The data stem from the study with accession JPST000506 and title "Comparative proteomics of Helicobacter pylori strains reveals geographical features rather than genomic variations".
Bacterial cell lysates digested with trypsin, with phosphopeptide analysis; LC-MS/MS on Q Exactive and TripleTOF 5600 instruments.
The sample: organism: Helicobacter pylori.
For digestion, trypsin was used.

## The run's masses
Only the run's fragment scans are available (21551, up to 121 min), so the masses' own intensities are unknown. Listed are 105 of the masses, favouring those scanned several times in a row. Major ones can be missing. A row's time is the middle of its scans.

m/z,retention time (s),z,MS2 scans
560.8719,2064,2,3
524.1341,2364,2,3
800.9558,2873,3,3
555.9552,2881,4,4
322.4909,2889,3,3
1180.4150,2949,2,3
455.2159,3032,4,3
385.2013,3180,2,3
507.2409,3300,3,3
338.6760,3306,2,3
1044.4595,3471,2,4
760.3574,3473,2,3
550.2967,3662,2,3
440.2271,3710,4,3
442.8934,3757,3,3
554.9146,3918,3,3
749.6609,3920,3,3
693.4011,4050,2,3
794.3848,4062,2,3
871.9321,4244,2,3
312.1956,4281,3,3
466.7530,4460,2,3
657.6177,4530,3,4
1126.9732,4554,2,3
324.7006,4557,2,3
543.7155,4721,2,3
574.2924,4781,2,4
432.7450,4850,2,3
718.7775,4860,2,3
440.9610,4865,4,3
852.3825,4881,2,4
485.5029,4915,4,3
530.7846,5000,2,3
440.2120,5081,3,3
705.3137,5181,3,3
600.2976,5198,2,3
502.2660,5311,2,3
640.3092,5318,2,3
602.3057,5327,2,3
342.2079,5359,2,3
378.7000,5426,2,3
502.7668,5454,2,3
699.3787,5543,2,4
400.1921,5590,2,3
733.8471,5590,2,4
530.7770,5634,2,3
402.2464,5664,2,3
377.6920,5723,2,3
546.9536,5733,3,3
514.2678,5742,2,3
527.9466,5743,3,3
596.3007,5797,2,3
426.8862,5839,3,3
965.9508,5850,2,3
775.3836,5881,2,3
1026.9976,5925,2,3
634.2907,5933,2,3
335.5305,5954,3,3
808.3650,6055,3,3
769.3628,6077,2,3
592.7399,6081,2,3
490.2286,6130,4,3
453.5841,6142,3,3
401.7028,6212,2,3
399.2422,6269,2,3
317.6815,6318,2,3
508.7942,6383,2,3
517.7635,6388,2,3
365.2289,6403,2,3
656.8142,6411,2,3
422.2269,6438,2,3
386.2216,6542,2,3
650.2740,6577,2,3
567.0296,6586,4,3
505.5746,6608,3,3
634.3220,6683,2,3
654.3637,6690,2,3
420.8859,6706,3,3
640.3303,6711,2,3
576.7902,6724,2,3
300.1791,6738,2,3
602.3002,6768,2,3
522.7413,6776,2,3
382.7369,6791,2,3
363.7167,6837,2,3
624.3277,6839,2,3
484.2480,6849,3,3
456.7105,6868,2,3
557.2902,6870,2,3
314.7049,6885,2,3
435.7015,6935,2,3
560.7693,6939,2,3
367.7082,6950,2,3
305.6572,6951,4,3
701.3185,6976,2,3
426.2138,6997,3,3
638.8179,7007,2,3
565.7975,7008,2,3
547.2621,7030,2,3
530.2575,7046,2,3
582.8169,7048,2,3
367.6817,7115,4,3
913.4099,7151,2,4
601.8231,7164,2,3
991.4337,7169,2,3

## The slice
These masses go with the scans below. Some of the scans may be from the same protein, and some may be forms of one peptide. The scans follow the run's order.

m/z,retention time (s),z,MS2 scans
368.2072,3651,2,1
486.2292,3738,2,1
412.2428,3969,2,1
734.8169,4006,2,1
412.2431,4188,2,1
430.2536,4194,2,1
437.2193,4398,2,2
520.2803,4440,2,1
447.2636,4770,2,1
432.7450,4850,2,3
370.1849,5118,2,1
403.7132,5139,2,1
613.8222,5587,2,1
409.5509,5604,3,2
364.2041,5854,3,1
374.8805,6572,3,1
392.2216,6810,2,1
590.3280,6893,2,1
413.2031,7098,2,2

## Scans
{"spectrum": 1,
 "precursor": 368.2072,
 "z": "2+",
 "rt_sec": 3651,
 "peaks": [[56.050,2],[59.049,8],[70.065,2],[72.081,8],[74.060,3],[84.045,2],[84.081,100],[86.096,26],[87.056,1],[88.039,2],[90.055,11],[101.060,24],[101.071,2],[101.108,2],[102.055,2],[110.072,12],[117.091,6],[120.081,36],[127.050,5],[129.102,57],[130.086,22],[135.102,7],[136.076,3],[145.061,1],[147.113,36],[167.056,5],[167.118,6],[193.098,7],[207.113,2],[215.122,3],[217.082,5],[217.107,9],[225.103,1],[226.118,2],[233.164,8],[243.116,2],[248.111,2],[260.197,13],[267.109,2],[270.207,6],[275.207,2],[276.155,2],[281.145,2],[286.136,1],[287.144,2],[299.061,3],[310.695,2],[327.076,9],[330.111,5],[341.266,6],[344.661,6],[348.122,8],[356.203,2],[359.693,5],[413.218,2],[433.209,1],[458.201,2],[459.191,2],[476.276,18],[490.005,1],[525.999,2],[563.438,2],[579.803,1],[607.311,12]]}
Candidate: unknown

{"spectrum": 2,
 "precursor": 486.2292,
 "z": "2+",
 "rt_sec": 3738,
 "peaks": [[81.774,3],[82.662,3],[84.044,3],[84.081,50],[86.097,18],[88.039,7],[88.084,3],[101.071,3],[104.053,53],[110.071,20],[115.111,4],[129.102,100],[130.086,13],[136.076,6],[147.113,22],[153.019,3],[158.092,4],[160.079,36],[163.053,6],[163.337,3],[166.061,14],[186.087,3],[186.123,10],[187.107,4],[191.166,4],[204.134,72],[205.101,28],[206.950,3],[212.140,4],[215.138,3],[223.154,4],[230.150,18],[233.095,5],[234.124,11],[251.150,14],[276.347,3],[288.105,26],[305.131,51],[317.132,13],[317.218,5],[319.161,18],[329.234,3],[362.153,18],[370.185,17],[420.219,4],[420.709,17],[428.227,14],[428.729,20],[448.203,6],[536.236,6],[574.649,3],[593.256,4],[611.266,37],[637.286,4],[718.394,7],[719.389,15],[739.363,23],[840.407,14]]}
Candidate: MTKYEDGK
Chance of being right: 99%
From: Polyisoprenoid-binding protein (HK440_07125, A0A0J8GYW4)
Matched peaks:
129.102	y1-H2O+
204.134	y2+
104.053	imm(M)
84.081	imm(K-NH3)
611.266	y5+
205.101	a2+
739.363	y6+
147.113	y1+
319.161	y3+
370.185	y6++
420.709	y7++
840.407	y7+
130.086	y1-NH3+
186.123	y2-H2O+
88.039	imm(D)
448.203	y4+
136.076	imm(Y)
536.236	KYED internal
233.095	b2+
187.107	y2-NH3+
593.256	y5-H2O+
84.044	imm(E-H2O)

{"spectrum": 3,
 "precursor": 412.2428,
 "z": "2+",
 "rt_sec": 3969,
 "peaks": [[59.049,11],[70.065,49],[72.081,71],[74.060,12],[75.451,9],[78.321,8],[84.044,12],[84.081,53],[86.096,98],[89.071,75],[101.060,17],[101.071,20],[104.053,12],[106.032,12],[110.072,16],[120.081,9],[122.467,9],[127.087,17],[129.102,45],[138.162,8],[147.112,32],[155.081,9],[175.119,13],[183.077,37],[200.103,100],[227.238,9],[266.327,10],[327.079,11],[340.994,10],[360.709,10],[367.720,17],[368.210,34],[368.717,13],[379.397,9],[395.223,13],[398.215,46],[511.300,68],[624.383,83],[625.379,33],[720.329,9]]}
Candidate: AQILGH[Carbamidomethyl]K
Chance of being right: 65%
From: M3 family oligoendopeptidase (F7218_01730, A0A7K1NZH6), if the peptide is right
Matched peaks:
200.103	b2+
86.096	imm(L/I)
624.383	y5+
511.300	y4+
84.081	imm(K-NH3)
398.215	y3+
129.102	y1-H2O+
183.077	b2-NH3+
368.210	y6-NH3++
147.112	y1+
101.071	imm(Q)
110.072	imm(H)
84.044	imm(Q-NH3)

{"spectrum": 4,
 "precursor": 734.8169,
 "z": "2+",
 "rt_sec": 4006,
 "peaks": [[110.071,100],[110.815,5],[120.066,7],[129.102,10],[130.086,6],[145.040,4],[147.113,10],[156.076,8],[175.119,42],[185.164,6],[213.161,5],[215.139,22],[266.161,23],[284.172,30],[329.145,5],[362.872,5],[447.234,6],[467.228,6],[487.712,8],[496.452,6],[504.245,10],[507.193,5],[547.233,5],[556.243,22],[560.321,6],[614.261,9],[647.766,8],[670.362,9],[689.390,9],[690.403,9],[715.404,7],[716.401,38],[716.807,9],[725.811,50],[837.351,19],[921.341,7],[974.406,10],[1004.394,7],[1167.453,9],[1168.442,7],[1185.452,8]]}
Candidate: EIDHHC[Carbamidomethyl]ETYHK
Chance of being right: 98%
From: a variant or close relative of DNA repair protein RecN (recN, O25943)
Matched peaks:
110.071	imm(H)
725.811	parent-H2O++
284.172	y2+
266.161	y2-H2O+
556.243	y8++
215.139	a2+
837.351	y6+
147.113	y1+
974.406	y7+
129.102	y1-H2O+
614.261	b5-H2O+
1167.453	b9-H2O+
1185.452	b9+
487.712	y7++
1004.394	b8-H2O+
921.341	b7+
130.086	y1-NH3+
447.234	y3+
547.233	y8-H2O++

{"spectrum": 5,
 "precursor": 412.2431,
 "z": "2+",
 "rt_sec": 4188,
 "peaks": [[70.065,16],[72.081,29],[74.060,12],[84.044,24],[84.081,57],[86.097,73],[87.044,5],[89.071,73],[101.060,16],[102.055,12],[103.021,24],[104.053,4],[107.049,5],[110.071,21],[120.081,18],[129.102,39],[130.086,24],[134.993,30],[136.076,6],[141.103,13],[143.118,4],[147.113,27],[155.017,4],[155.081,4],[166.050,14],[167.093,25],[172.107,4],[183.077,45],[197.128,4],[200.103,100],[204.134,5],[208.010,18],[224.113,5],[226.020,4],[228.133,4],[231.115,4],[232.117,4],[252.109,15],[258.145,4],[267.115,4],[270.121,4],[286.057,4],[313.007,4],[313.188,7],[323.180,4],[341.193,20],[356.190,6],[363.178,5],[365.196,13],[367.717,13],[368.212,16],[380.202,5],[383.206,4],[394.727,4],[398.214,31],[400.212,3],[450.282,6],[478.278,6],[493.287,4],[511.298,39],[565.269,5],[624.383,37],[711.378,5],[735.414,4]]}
Candidate: AQILGH[Carbamidomethyl]K
Chance of being right: 75%
From: M3 family oligoendopeptidase (F7218_01730, A0A7K1NZH6), if the peptide is right
Matched peaks:
200.103	b2+
86.097	imm(L/I)
84.081	imm(K-NH3)
183.077	b2-NH3+
129.102	y1-H2O+
511.298	y4+
624.383	y5+
398.214	y3+
147.113	y1+
130.086	y1-NH3+
84.044	imm(Q-NH3)
110.071	imm(H)
341.193	y2+
368.212	y6-NH3++
252.109	GH[Carbamidomethyl] internal
365.196	LGH[Carbamidomethyl] internal
313.188	b3+
478.278	ILGH[Carbamidomethyl] internal
380.202	y3-H2O+
224.113	GH[Carbamidomethyl]-CO internal
493.287	y4-H2O+
323.180	y2-H2O+
735.414	y6-NH3+
172.107	a2+

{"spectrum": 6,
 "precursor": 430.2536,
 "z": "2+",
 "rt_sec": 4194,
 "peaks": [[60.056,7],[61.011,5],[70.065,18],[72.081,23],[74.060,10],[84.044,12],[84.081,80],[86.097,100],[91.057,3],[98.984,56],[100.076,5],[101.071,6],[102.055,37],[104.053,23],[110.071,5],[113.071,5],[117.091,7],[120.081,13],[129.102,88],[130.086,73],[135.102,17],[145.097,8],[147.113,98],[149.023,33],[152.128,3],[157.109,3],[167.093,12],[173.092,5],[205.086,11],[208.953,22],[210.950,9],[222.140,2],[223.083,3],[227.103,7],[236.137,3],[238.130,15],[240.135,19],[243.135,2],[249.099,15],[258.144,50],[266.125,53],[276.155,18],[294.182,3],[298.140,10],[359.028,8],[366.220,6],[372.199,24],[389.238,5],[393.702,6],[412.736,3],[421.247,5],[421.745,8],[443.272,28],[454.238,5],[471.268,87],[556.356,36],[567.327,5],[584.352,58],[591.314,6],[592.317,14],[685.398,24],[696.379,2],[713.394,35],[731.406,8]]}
Candidate: RTNVLEK
Chance of being right: 30%
From: site-specific DNA-methyltransferase (adenine-specific) (BB406_06465, A0AAE5U879), if the peptide is right
Matched peaks:
86.097	imm(L/I)
147.113	y1+
129.102	y1-H2O+
471.268	b4+
84.081	imm(K-NH3)
130.086	y1-NH3+
584.352	b5+
258.144	y2-H2O+
102.055	imm(E)
556.356	a5+
713.394	b6+
443.272	a4+
685.398	a6+
372.199	b3+
72.081	imm(V)
276.155	y2+
84.044	imm(E-H2O)
74.060	imm(T)
421.745	parent-NH3++
421.247	parent-H2O++
389.238	y3+
454.238	b4-NH3+
567.327	b5-NH3+
236.137	b4++
243.135	LE internal

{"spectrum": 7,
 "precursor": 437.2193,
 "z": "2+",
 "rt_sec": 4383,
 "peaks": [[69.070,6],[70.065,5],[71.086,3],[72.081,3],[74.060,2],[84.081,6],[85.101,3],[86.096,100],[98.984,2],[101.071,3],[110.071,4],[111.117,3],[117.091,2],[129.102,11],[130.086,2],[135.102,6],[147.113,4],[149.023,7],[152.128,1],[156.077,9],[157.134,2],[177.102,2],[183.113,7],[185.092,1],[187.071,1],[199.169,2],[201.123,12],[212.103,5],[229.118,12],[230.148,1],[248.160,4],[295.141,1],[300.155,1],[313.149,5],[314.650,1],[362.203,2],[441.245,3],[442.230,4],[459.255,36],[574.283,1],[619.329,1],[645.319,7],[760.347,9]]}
Candidate: IDADPNTK
Chance of being right: 99%
From: Polyisoprenoid-binding protein (HK440_07125, A0A0J8GYW4)
Matched peaks:
86.096	imm(L/I)
459.255	y4+
229.118	b2+
201.123	a2+
129.102	y1-H2O+
760.347	y7+
645.319	y6+
84.081	imm(K-NH3)
70.065	imm(P)
313.149	PNT internal
212.103	PN internal
248.160	y2+
442.230	y4-NH3+
147.113	y1+
441.245	y4-H2O+
130.086	y1-NH3+
74.060	imm(T)
362.203	y3+
295.141	PNT-H2O internal
300.155	b3+
187.071	DA internal
574.283	y5+
314.650	y6-NH3++
230.148	y2-H2O+

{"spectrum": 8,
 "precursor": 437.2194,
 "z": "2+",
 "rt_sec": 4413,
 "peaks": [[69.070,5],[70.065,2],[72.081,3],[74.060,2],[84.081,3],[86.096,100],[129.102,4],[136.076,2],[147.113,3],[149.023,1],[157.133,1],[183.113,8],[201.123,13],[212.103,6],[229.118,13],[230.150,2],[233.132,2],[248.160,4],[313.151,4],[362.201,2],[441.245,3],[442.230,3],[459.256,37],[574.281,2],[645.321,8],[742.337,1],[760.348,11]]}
Same precursor as scan 7. Recurring here: scan 7's b2+, y1+, y2+, y3+, y4+, y5+, y6+ and y7+.
Candidate: IDADPNTK
Chance of being right: 99%
From: Polyisoprenoid-binding protein (HK440_07125, A0A0J8GYW4)
Matched peaks:
86.096	imm(L/I)
459.256	y4+
201.123	a2+
229.118	b2+
760.348	y7+
645.321	y6+
212.103	PN internal
248.160	y2+
313.151	PNT internal
129.102	y1-H2O+
84.081	imm(K-NH3)
442.230	y4-NH3+
441.245	y4-H2O+
147.113	y1+
362.201	y3+
574.281	y5+
70.065	imm(P)
230.150	y2-H2O+
74.060	imm(T)
742.337	y7-H2O+

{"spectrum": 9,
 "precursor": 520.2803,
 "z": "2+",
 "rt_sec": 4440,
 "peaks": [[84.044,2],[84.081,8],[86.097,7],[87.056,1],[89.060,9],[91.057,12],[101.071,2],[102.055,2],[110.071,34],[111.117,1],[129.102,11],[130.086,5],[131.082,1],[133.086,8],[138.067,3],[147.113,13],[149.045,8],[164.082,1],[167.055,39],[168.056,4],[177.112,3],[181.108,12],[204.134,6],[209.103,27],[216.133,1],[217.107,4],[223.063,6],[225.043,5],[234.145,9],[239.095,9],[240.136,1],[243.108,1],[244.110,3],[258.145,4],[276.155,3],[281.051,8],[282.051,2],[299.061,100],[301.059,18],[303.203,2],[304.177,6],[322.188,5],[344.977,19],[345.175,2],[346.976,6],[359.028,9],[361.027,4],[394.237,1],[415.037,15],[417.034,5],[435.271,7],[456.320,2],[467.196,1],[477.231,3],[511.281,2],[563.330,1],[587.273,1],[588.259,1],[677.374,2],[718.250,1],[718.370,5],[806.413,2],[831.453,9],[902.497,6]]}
Candidate: HALIQNESK
Chance of being right: 99%
From: SPOR domain-containing protein (F7218_05845, A0A7K1P0Z3)
Matched peaks:
110.071	imm(H)
209.103	b2+
147.113	y1+
181.108	a2+
129.102	y1-H2O+
234.145	y2+
831.453	y7+
84.081	imm(K-NH3)
86.097	imm(L/I)
435.271	b4+
304.177	b3-H2O+
902.497	y8+
322.188	b3+
130.086	y1-NH3+
718.370	y6+
477.231	y4+
102.055	imm(E)
345.175	y3-H2O+
101.071	imm(Q)
84.044	imm(E-H2O)
677.374	b6+
806.413	b7+
511.281	parent-H2O++
563.330	b5+
87.056	imm(N)
587.273	y5-H2O+
216.133	y2-H2O+
588.259	y5-NH3+

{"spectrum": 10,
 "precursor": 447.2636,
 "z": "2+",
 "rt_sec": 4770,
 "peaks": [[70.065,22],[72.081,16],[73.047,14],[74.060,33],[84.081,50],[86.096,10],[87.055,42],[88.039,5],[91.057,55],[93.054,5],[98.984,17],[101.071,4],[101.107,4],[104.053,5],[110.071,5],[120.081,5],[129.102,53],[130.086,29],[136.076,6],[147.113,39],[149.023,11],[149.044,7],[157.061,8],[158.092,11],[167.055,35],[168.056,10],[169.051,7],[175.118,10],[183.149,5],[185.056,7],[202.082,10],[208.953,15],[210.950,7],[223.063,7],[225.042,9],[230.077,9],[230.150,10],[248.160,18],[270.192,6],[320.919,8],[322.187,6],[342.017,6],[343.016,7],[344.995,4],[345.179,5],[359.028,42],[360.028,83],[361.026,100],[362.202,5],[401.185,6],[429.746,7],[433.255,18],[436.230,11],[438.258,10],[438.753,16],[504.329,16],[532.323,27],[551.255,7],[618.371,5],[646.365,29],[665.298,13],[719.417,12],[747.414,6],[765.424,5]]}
Candidate: RIYVNTK
Chance of being right: 98%
From: site-specific DNA-methyltransferase (adenine-specific) (BB406_06465, A0AAE5U879)
Matched peaks:
129.102	y1-H2O+
84.081	imm(K-NH3)
87.055	imm(N)
147.113	y1+
74.060	imm(T)
646.365	b5+
130.086	y1-NH3+
532.323	b4+
433.255	b3+
248.160	y2+
504.329	a4+
438.753	parent-NH3++
72.081	imm(V)
719.417	a6+
86.096	imm(L/I)
230.150	y2-H2O+
438.258	parent-H2O++
747.414	b6+
270.192	b2+
136.076	imm(Y)
618.371	a5+
362.202	y3+
345.179	y3-NH3+
101.107	imm(K)

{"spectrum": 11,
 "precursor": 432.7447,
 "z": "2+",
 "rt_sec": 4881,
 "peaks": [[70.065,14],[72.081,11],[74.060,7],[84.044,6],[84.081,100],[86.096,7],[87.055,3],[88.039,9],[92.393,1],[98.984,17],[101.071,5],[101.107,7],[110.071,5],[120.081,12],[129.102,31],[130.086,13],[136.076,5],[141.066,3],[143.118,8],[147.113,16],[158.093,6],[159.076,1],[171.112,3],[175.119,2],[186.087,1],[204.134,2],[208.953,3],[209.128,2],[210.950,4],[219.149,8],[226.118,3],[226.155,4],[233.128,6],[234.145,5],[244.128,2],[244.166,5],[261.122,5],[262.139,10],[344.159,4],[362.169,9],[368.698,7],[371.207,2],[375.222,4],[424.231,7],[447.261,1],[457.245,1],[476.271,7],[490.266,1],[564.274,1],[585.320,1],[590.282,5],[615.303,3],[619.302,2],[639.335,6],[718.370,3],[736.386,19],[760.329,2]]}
Candidate: KPYTIDK
Chance of being right: 99%
From: Polyisoprenoid-binding protein (HK440_07125, A0A0J8GYW4)
Matched peaks:
84.081	imm(K-NH3)
129.102	y1-H2O+
736.386	y6+
147.113	y1+
70.065	imm(P)
130.086	y1-NH3+
262.139	y2+
88.039	imm(D)
362.169	PYT internal
368.698	y6++
86.096	imm(L/I)
476.271	y4+
101.107	a1+
424.231	parent-NH3++
74.060	imm(T)
639.335	y5+
136.076	imm(Y)
590.282	PYTID internal
344.159	PYT-H2O internal
375.222	y3+
226.155	b2+
718.370	b6+
244.128	y2-H2O+
209.128	b2-NH3+
371.207	b3-H2O+
490.266	b4+

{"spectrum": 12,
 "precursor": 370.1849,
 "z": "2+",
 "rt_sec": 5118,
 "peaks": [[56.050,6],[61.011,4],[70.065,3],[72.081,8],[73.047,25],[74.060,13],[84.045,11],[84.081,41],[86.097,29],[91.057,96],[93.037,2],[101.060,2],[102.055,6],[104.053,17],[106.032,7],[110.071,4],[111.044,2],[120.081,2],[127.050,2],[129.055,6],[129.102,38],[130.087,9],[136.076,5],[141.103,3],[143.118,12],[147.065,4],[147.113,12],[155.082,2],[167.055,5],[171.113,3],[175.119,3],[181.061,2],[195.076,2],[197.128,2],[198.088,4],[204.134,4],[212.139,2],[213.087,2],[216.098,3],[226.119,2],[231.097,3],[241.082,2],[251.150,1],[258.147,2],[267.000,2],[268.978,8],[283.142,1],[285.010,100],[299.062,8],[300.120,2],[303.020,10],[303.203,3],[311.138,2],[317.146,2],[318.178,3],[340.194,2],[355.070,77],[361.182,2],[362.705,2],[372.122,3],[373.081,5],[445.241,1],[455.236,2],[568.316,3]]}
Candidate: no peptide assigned

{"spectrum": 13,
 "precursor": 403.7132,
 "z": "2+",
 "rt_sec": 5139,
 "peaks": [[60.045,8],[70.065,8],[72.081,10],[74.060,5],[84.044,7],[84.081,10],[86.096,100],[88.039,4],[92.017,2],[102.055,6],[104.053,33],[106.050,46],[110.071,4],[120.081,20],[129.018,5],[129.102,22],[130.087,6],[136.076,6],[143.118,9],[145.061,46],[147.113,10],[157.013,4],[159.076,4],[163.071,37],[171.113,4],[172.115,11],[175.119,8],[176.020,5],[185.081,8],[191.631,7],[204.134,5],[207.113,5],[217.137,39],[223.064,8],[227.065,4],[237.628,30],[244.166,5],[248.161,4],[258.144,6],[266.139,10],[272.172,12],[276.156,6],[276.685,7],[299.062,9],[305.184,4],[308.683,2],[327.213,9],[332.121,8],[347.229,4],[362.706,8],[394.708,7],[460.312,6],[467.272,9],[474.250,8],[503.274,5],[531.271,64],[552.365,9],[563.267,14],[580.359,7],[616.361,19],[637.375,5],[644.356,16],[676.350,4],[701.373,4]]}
Candidate: RVAM[Oxidation]GLGS
Chance of being right: 98%
From: ATP F0F1 synthase subunit B (DB721_05910, A0A2T6SUK7)
Matched peaks:
86.096	imm(L/I)
531.271	b5+
106.050	y1+
145.061	y2-H2O+
163.071	y2+
104.053	imm(M)
237.628	b4++
616.361	a6+
644.356	b6+
72.081	imm(V)
266.139	b5++
327.213	b3+
467.272	b5-CH4SO+
143.118	VA-CO internal
60.045	imm(S)
474.250	b4+
580.359	b6-CH4SO+
394.708	parent-H2O++
276.156	y3+
258.144	y3-H2O+
503.274	a5+
637.375	b7-CH4SO+
88.039	y1-H2O+
701.373	b7+
171.113	VA internal

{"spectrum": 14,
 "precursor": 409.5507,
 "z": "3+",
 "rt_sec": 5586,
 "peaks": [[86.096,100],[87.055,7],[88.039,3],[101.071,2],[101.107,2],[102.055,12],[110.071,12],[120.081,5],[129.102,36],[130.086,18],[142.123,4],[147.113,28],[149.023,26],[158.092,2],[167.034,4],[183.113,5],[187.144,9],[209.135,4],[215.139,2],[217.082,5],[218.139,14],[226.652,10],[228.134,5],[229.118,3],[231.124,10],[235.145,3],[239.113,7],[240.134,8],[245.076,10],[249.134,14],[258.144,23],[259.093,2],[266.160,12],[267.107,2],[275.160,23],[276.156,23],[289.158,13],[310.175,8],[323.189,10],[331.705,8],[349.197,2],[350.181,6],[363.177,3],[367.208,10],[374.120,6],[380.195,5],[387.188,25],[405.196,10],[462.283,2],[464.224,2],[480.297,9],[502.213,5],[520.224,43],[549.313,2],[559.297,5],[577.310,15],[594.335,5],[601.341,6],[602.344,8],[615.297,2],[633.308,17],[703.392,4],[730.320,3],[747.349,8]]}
Candidate: KHTLNLDEEK
Chance of being right: 99%
From: M3 family oligoendopeptidase (F7218_01730, A0A7K1NZH6)
Matched peaks:
86.096	imm(L/I)
520.224	y4+
129.102	y1-H2O+
147.113	y1+
387.188	y3-H2O+
276.156	y2+
258.144	y2-H2O+
130.086	y1-NH3+
633.308	y5+
577.310	b5-NH3+
249.134	b2-NH3+
289.158	b5-NH3++
110.071	imm(H)
102.055	imm(E)
266.160	b2+
245.076	DE internal
405.196	y3+
367.208	b3+
480.297	b4+
187.144	TL-CO internal
747.349	y6+
87.055	imm(N)
239.113	HT internal
374.120	DEE internal
350.181	b3-NH3+
594.335	b5+
228.134	LN internal
217.082	DE-CO internal
502.213	y4-H2O+
229.118	LD internal
730.320	y6-NH3+
88.039	imm(D)
215.139	TL internal
349.197	b3-H2O+
462.283	b4-H2O+
259.093	EE internal
615.297	y5-H2O+
101.107	a1+

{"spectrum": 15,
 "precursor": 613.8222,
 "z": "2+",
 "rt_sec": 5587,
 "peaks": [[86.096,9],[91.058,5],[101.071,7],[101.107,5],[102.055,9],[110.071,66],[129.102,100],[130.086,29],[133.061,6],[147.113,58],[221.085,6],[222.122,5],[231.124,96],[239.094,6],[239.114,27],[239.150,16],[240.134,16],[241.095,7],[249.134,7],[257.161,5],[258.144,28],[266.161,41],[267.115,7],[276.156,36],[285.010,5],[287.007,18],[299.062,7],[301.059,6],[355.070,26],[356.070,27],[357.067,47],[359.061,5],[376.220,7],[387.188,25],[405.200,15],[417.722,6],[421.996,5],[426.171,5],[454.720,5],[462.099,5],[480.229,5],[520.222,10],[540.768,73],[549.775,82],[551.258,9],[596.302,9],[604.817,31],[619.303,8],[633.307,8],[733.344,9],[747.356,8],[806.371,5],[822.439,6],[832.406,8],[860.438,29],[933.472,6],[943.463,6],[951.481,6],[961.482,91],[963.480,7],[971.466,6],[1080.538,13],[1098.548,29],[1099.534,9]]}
The same neutral mass as scan 14, at another charge and at about the same time. Recurring here: scan 14's b2+, y1+, y2+, y3+, y4+, y5+ and y6+.
Candidate: KHTLNLDEEK
Chance of being right: 99%
From: M3 family oligoendopeptidase (F7218_01730, A0A7K1NZH6)
Matched peaks:
129.102	y1-H2O+
961.482	y8+
549.775	y9++
540.768	b9++
110.071	imm(H)
147.113	y1+
266.161	b2+
276.156	y2+
604.817	parent-H2O++
1098.548	y9+
860.438	y7+
130.086	y1-NH3+
258.144	y2-H2O+
239.114	HT internal
387.188	y3-H2O+
405.200	y3+
1080.538	b9+
520.222	y4+
86.096	imm(L/I)
102.055	imm(E)
747.356	y6+
633.307	y5+
249.134	b2-NH3+
951.481	b8+
933.472	b8-H2O+
943.463	y8-H2O+
822.439	b7+
101.107	a1+

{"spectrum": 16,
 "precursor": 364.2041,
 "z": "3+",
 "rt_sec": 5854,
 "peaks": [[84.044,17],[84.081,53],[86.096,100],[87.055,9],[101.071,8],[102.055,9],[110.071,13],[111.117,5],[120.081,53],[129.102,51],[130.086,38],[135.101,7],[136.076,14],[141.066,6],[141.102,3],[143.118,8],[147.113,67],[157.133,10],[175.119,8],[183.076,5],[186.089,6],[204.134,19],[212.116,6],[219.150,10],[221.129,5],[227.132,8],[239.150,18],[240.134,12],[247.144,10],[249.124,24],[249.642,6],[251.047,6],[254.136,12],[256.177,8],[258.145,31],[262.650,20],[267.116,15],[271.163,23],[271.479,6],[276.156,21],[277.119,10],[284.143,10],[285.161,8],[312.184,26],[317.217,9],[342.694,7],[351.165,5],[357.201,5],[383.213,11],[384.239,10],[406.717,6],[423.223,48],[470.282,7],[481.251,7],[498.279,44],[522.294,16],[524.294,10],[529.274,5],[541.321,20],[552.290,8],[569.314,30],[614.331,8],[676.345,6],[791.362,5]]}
Candidate: VRQNAVFEK
Chance of being right: 99%
From: DNA repair protein RecN (recN, O25943)
Matched peaks:
147.113	y1+
84.081	imm(K-NH3)
120.081	b2-NH3++
129.102	y1-H2O+
423.223	y3+
498.279	b4+
130.086	y1-NH3+
258.145	y2-H2O+
569.314	b5+
276.156	y2+
541.321	a5+
239.150	b2-NH3+
84.044	imm(E-H2O)
522.294	y4+
384.239	b3+
87.055	imm(N)
102.055	imm(E)
256.177	b2+
101.071	imm(Q)
552.290	b5-NH3+
285.161	b5++
470.282	a4+
481.251	b4-NH3+
249.642	b4++
212.116	y3++

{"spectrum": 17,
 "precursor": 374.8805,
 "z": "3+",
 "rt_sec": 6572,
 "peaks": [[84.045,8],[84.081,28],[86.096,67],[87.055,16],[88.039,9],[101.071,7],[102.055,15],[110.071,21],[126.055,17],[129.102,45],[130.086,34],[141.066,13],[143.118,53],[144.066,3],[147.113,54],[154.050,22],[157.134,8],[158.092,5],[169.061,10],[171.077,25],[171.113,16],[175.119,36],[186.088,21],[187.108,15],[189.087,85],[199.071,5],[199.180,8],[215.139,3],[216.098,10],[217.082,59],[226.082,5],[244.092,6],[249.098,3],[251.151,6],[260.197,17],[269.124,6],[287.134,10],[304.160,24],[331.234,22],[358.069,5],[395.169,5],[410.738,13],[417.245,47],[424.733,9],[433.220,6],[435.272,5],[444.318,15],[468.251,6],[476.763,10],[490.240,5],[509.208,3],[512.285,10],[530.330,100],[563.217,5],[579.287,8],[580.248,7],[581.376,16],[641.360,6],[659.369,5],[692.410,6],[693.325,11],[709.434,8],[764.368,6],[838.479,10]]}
Candidate: VANEQHIALK
Chance of being right: 99%
From: Aminodeoxyfutalosine nucleosidase (BB432_01310, A0AAX0RL35)
Matched peaks:
86.096	imm(L/I)
147.113	y1+
143.118	a2+
129.102	y1-H2O+
130.086	y1-NH3+
84.081	imm(K-NH3)
331.234	y3+
110.071	imm(H)
260.197	y2+
171.113	b2+
581.376	y5+
87.055	imm(N)
444.318	y4+
102.055	imm(E)
410.738	y7-H2O++
838.479	y7+
476.763	y8++
512.285	y9++
84.045	imm(E-H2O)
709.434	y6+
101.071	imm(Q)
468.251	y8-NH3++
692.410	y6-NH3+
395.169	EQH internal
435.272	HIAL internal
509.208	NEQH internal

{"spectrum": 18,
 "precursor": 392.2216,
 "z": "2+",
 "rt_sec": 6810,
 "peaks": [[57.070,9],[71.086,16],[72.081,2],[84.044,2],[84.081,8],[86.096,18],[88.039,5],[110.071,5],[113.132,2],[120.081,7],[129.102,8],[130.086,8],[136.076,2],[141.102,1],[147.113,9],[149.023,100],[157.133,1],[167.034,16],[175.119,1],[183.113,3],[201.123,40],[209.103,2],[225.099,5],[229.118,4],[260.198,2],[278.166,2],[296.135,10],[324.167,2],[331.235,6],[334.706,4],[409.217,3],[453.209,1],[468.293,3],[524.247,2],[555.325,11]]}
Candidate: DLSHALK
Chance of being right: 95%
From: Dihydroneopterin aldolase (F7218_02910, A0A0M0MUT3)
Matched peaks:
201.123	a2+
86.096	imm(L/I)
555.325	y5+
296.135	SHA internal
147.113	y1+
130.086	y1-NH3+
84.081	imm(K-NH3)
129.102	y1-H2O+
331.235	y3+
110.071	imm(H)
88.039	a1+
229.118	b2+
334.706	y6++
409.217	LSHA internal
468.293	y4+
278.166	y5++
524.247	b5+
260.198	y2+
453.209	b4+

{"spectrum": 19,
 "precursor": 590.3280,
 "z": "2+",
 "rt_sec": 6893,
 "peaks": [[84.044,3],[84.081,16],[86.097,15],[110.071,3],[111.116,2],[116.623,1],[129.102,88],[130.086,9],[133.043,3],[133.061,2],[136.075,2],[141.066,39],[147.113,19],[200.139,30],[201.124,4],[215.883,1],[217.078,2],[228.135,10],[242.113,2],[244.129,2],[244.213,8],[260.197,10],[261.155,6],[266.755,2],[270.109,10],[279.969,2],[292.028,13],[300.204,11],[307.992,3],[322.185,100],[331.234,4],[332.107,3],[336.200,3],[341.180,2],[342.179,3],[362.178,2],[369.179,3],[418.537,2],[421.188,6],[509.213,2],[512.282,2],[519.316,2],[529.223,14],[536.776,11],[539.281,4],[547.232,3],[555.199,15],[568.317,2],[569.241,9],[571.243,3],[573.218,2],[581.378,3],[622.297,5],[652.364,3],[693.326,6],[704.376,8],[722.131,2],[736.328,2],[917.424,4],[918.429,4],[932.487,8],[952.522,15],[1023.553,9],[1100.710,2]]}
Relative to scan 17, this peptide measures about 57.02 Da heavier. Recurring here: scan 17's y1+, y2+, y3+, y5+ and y9++. Shifted by that mass: scan 17's b2+ to 228.135.
Candidate: [Carbamidomethyl]-VANEQHIALK
Chance of being right: 90%
From: Aminodeoxyfutalosine nucleosidase (BB432_01310, A0AAX0RL35)
Matched peaks:
322.185	HIA internal
129.102	a1+
200.139	a2+
147.113	y1+
84.081	imm(K-NH3)
86.097	imm(L/I)
952.522	y8+
228.135	b2+
260.197	y2+
130.086	y1-NH3+
1023.553	y9+
331.234	y3+
84.044	imm(E-H2O)
110.071	imm(H)
581.378	y5+
342.179	b3+
509.213	NEQH internal
736.328	b6+
512.282	y9++

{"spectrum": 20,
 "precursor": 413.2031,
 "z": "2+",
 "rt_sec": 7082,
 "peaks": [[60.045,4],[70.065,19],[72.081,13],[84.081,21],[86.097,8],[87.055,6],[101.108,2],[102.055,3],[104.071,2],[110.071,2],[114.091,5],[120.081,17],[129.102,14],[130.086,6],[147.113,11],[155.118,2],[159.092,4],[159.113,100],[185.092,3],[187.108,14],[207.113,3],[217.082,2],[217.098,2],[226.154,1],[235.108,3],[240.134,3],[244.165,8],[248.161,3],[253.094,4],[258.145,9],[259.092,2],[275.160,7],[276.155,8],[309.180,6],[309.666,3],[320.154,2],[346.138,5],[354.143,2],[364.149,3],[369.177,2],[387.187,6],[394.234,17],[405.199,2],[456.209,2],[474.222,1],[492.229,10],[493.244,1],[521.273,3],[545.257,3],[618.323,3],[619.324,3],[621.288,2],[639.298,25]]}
Candidate: SVFSEEK
Chance of being right: 90%
From: Fructose-1,6-bisphosphatase class 1 (fbp, Q9ZJ74)
Matched peaks:
159.113	a2+
639.298	y5+
84.081	imm(K-NH3)
120.081	imm(F)
187.108	b2+
129.102	y1-H2O+
72.081	imm(V)
147.113	y1+
492.229	y4+
258.145	y2-H2O+
276.155	y2+
130.086	y1-NH3+
387.187	y3-H2O+
346.138	FSE-H2O internal
60.045	a1+
102.055	imm(E)
207.113	FS-CO internal
364.149	FSE internal
235.108	FS internal
405.199	y3+
621.288	y5-H2O+
217.098	FS-H2O internal
320.154	y5++
217.082	SE internal
101.108	imm(K)
259.092	EE internal
474.222	y4-H2O+

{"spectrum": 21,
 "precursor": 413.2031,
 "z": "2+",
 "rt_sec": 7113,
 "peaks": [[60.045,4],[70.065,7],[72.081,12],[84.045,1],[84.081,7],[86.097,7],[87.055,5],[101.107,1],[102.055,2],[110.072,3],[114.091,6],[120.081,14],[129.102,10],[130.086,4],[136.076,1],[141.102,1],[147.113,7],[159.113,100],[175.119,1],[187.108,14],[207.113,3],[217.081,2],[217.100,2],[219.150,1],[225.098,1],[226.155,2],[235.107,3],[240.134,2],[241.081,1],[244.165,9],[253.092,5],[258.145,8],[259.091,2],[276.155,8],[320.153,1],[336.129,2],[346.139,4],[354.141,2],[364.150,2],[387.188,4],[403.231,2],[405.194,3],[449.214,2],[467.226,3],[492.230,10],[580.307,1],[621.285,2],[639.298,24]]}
Same precursor as scan 20. The peaks in common include that scan's b2+, y1+, y2+, y3+, y4+, y5+ and y5++.
Candidate: SVFSEEK
Chance of being right: 90%
From: Fructose-1,6-bisphosphatase class 1 (fbp, Q9ZJ74)
Matched peaks:
159.113	a2+
639.298	y5+
187.108	b2+
120.081	imm(F)
72.081	imm(V)
492.230	y4+
129.102	y1-H2O+
258.145	y2-H2O+
276.155	y2+
84.081	imm(K-NH3)
147.113	y1+
130.086	y1-NH3+
387.188	y3-H2O+
346.139	FSE-H2O internal
60.045	a1+
235.107	FS internal
207.113	FS-CO internal
405.194	y3+
102.055	imm(E)
259.091	EE internal
621.285	y5-H2O+
217.081	SE internal
364.150	FSE internal
84.045	imm(E-H2O)
241.081	EE-H2O internal
101.107	imm(K)
320.153	y5++

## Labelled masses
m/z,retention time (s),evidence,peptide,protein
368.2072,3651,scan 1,not assigned,-
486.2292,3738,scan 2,MTKYEDGK,Polyisoprenoid-binding protein (A0A0J8GYW4)
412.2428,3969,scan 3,AQILGH[Carbamidomethyl]K (uncertain),"M3 family oligoendopeptidase (A0A7K1NZH6), if the peptide is right"
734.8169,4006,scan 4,EIDHHC[Carbamidomethyl]ETYHK,a variant or close relative of recN
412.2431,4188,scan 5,AQILGH[Carbamidomethyl]K (uncertain),"M3 family oligoendopeptidase (A0A7K1NZH6), if the peptide is right"
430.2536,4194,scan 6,RTNVLEK (only a guess),"site-specific DNA-methyltransferase (adenine-specific) (A0AAE5U879), if the peptide is right"
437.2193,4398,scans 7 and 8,IDADPNTK,Polyisoprenoid-binding protein (A0A0J8GYW4)
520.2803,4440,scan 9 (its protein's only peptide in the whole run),HALIQNESK,SPOR domain-containing protein (A0A7K1P0Z3) (rests on one peptide)
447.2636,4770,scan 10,RIYVNTK,site-specific DNA-methyltransferase (adenine-specific) (A0AAE5U879)
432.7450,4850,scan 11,KPYTIDK,Polyisoprenoid-binding protein (A0A0J8GYW4)
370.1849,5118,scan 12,not assigned,-
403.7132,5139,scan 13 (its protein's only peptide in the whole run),RVAM[Oxidation]GLGS,ATP F0F1 synthase subunit B (A0A2T6SUK7) (rests on one peptide)
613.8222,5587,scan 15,KHTLNLDEEK,M3 family oligoendopeptidase (A0A7K1NZH6)
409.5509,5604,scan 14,KHTLNLDEEK,M3 family oligoendopeptidase (A0A7K1NZH6)
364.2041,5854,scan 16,VRQNAVFEK,recN
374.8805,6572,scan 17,VANEQHIALK,Aminodeoxyfutalosine nucleosidase (A0AAX0RL35)
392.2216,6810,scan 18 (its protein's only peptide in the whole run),DLSHALK,Dihydroneopterin aldolase (A0A0M0MUT3) (rests on one peptide)
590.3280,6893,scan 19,[Carbamidomethyl]-VANEQHIALK,Aminodeoxyfutalosine nucleosidase (A0AAX0RL35)
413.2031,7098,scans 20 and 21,SVFSEEK,fbp

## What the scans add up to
- Scans 2, 7, 8 and 11: 3 peptides of Polyisoprenoid-binding protein (HK440_07125, A0A0J8GYW4). These scans cover residues 18-24, 52-59 and 102-109 of its 182 residues.
- Scans 4 and 16: 2 peptides of DNA repair protein RecN (recN, O25943) or of its close relatives.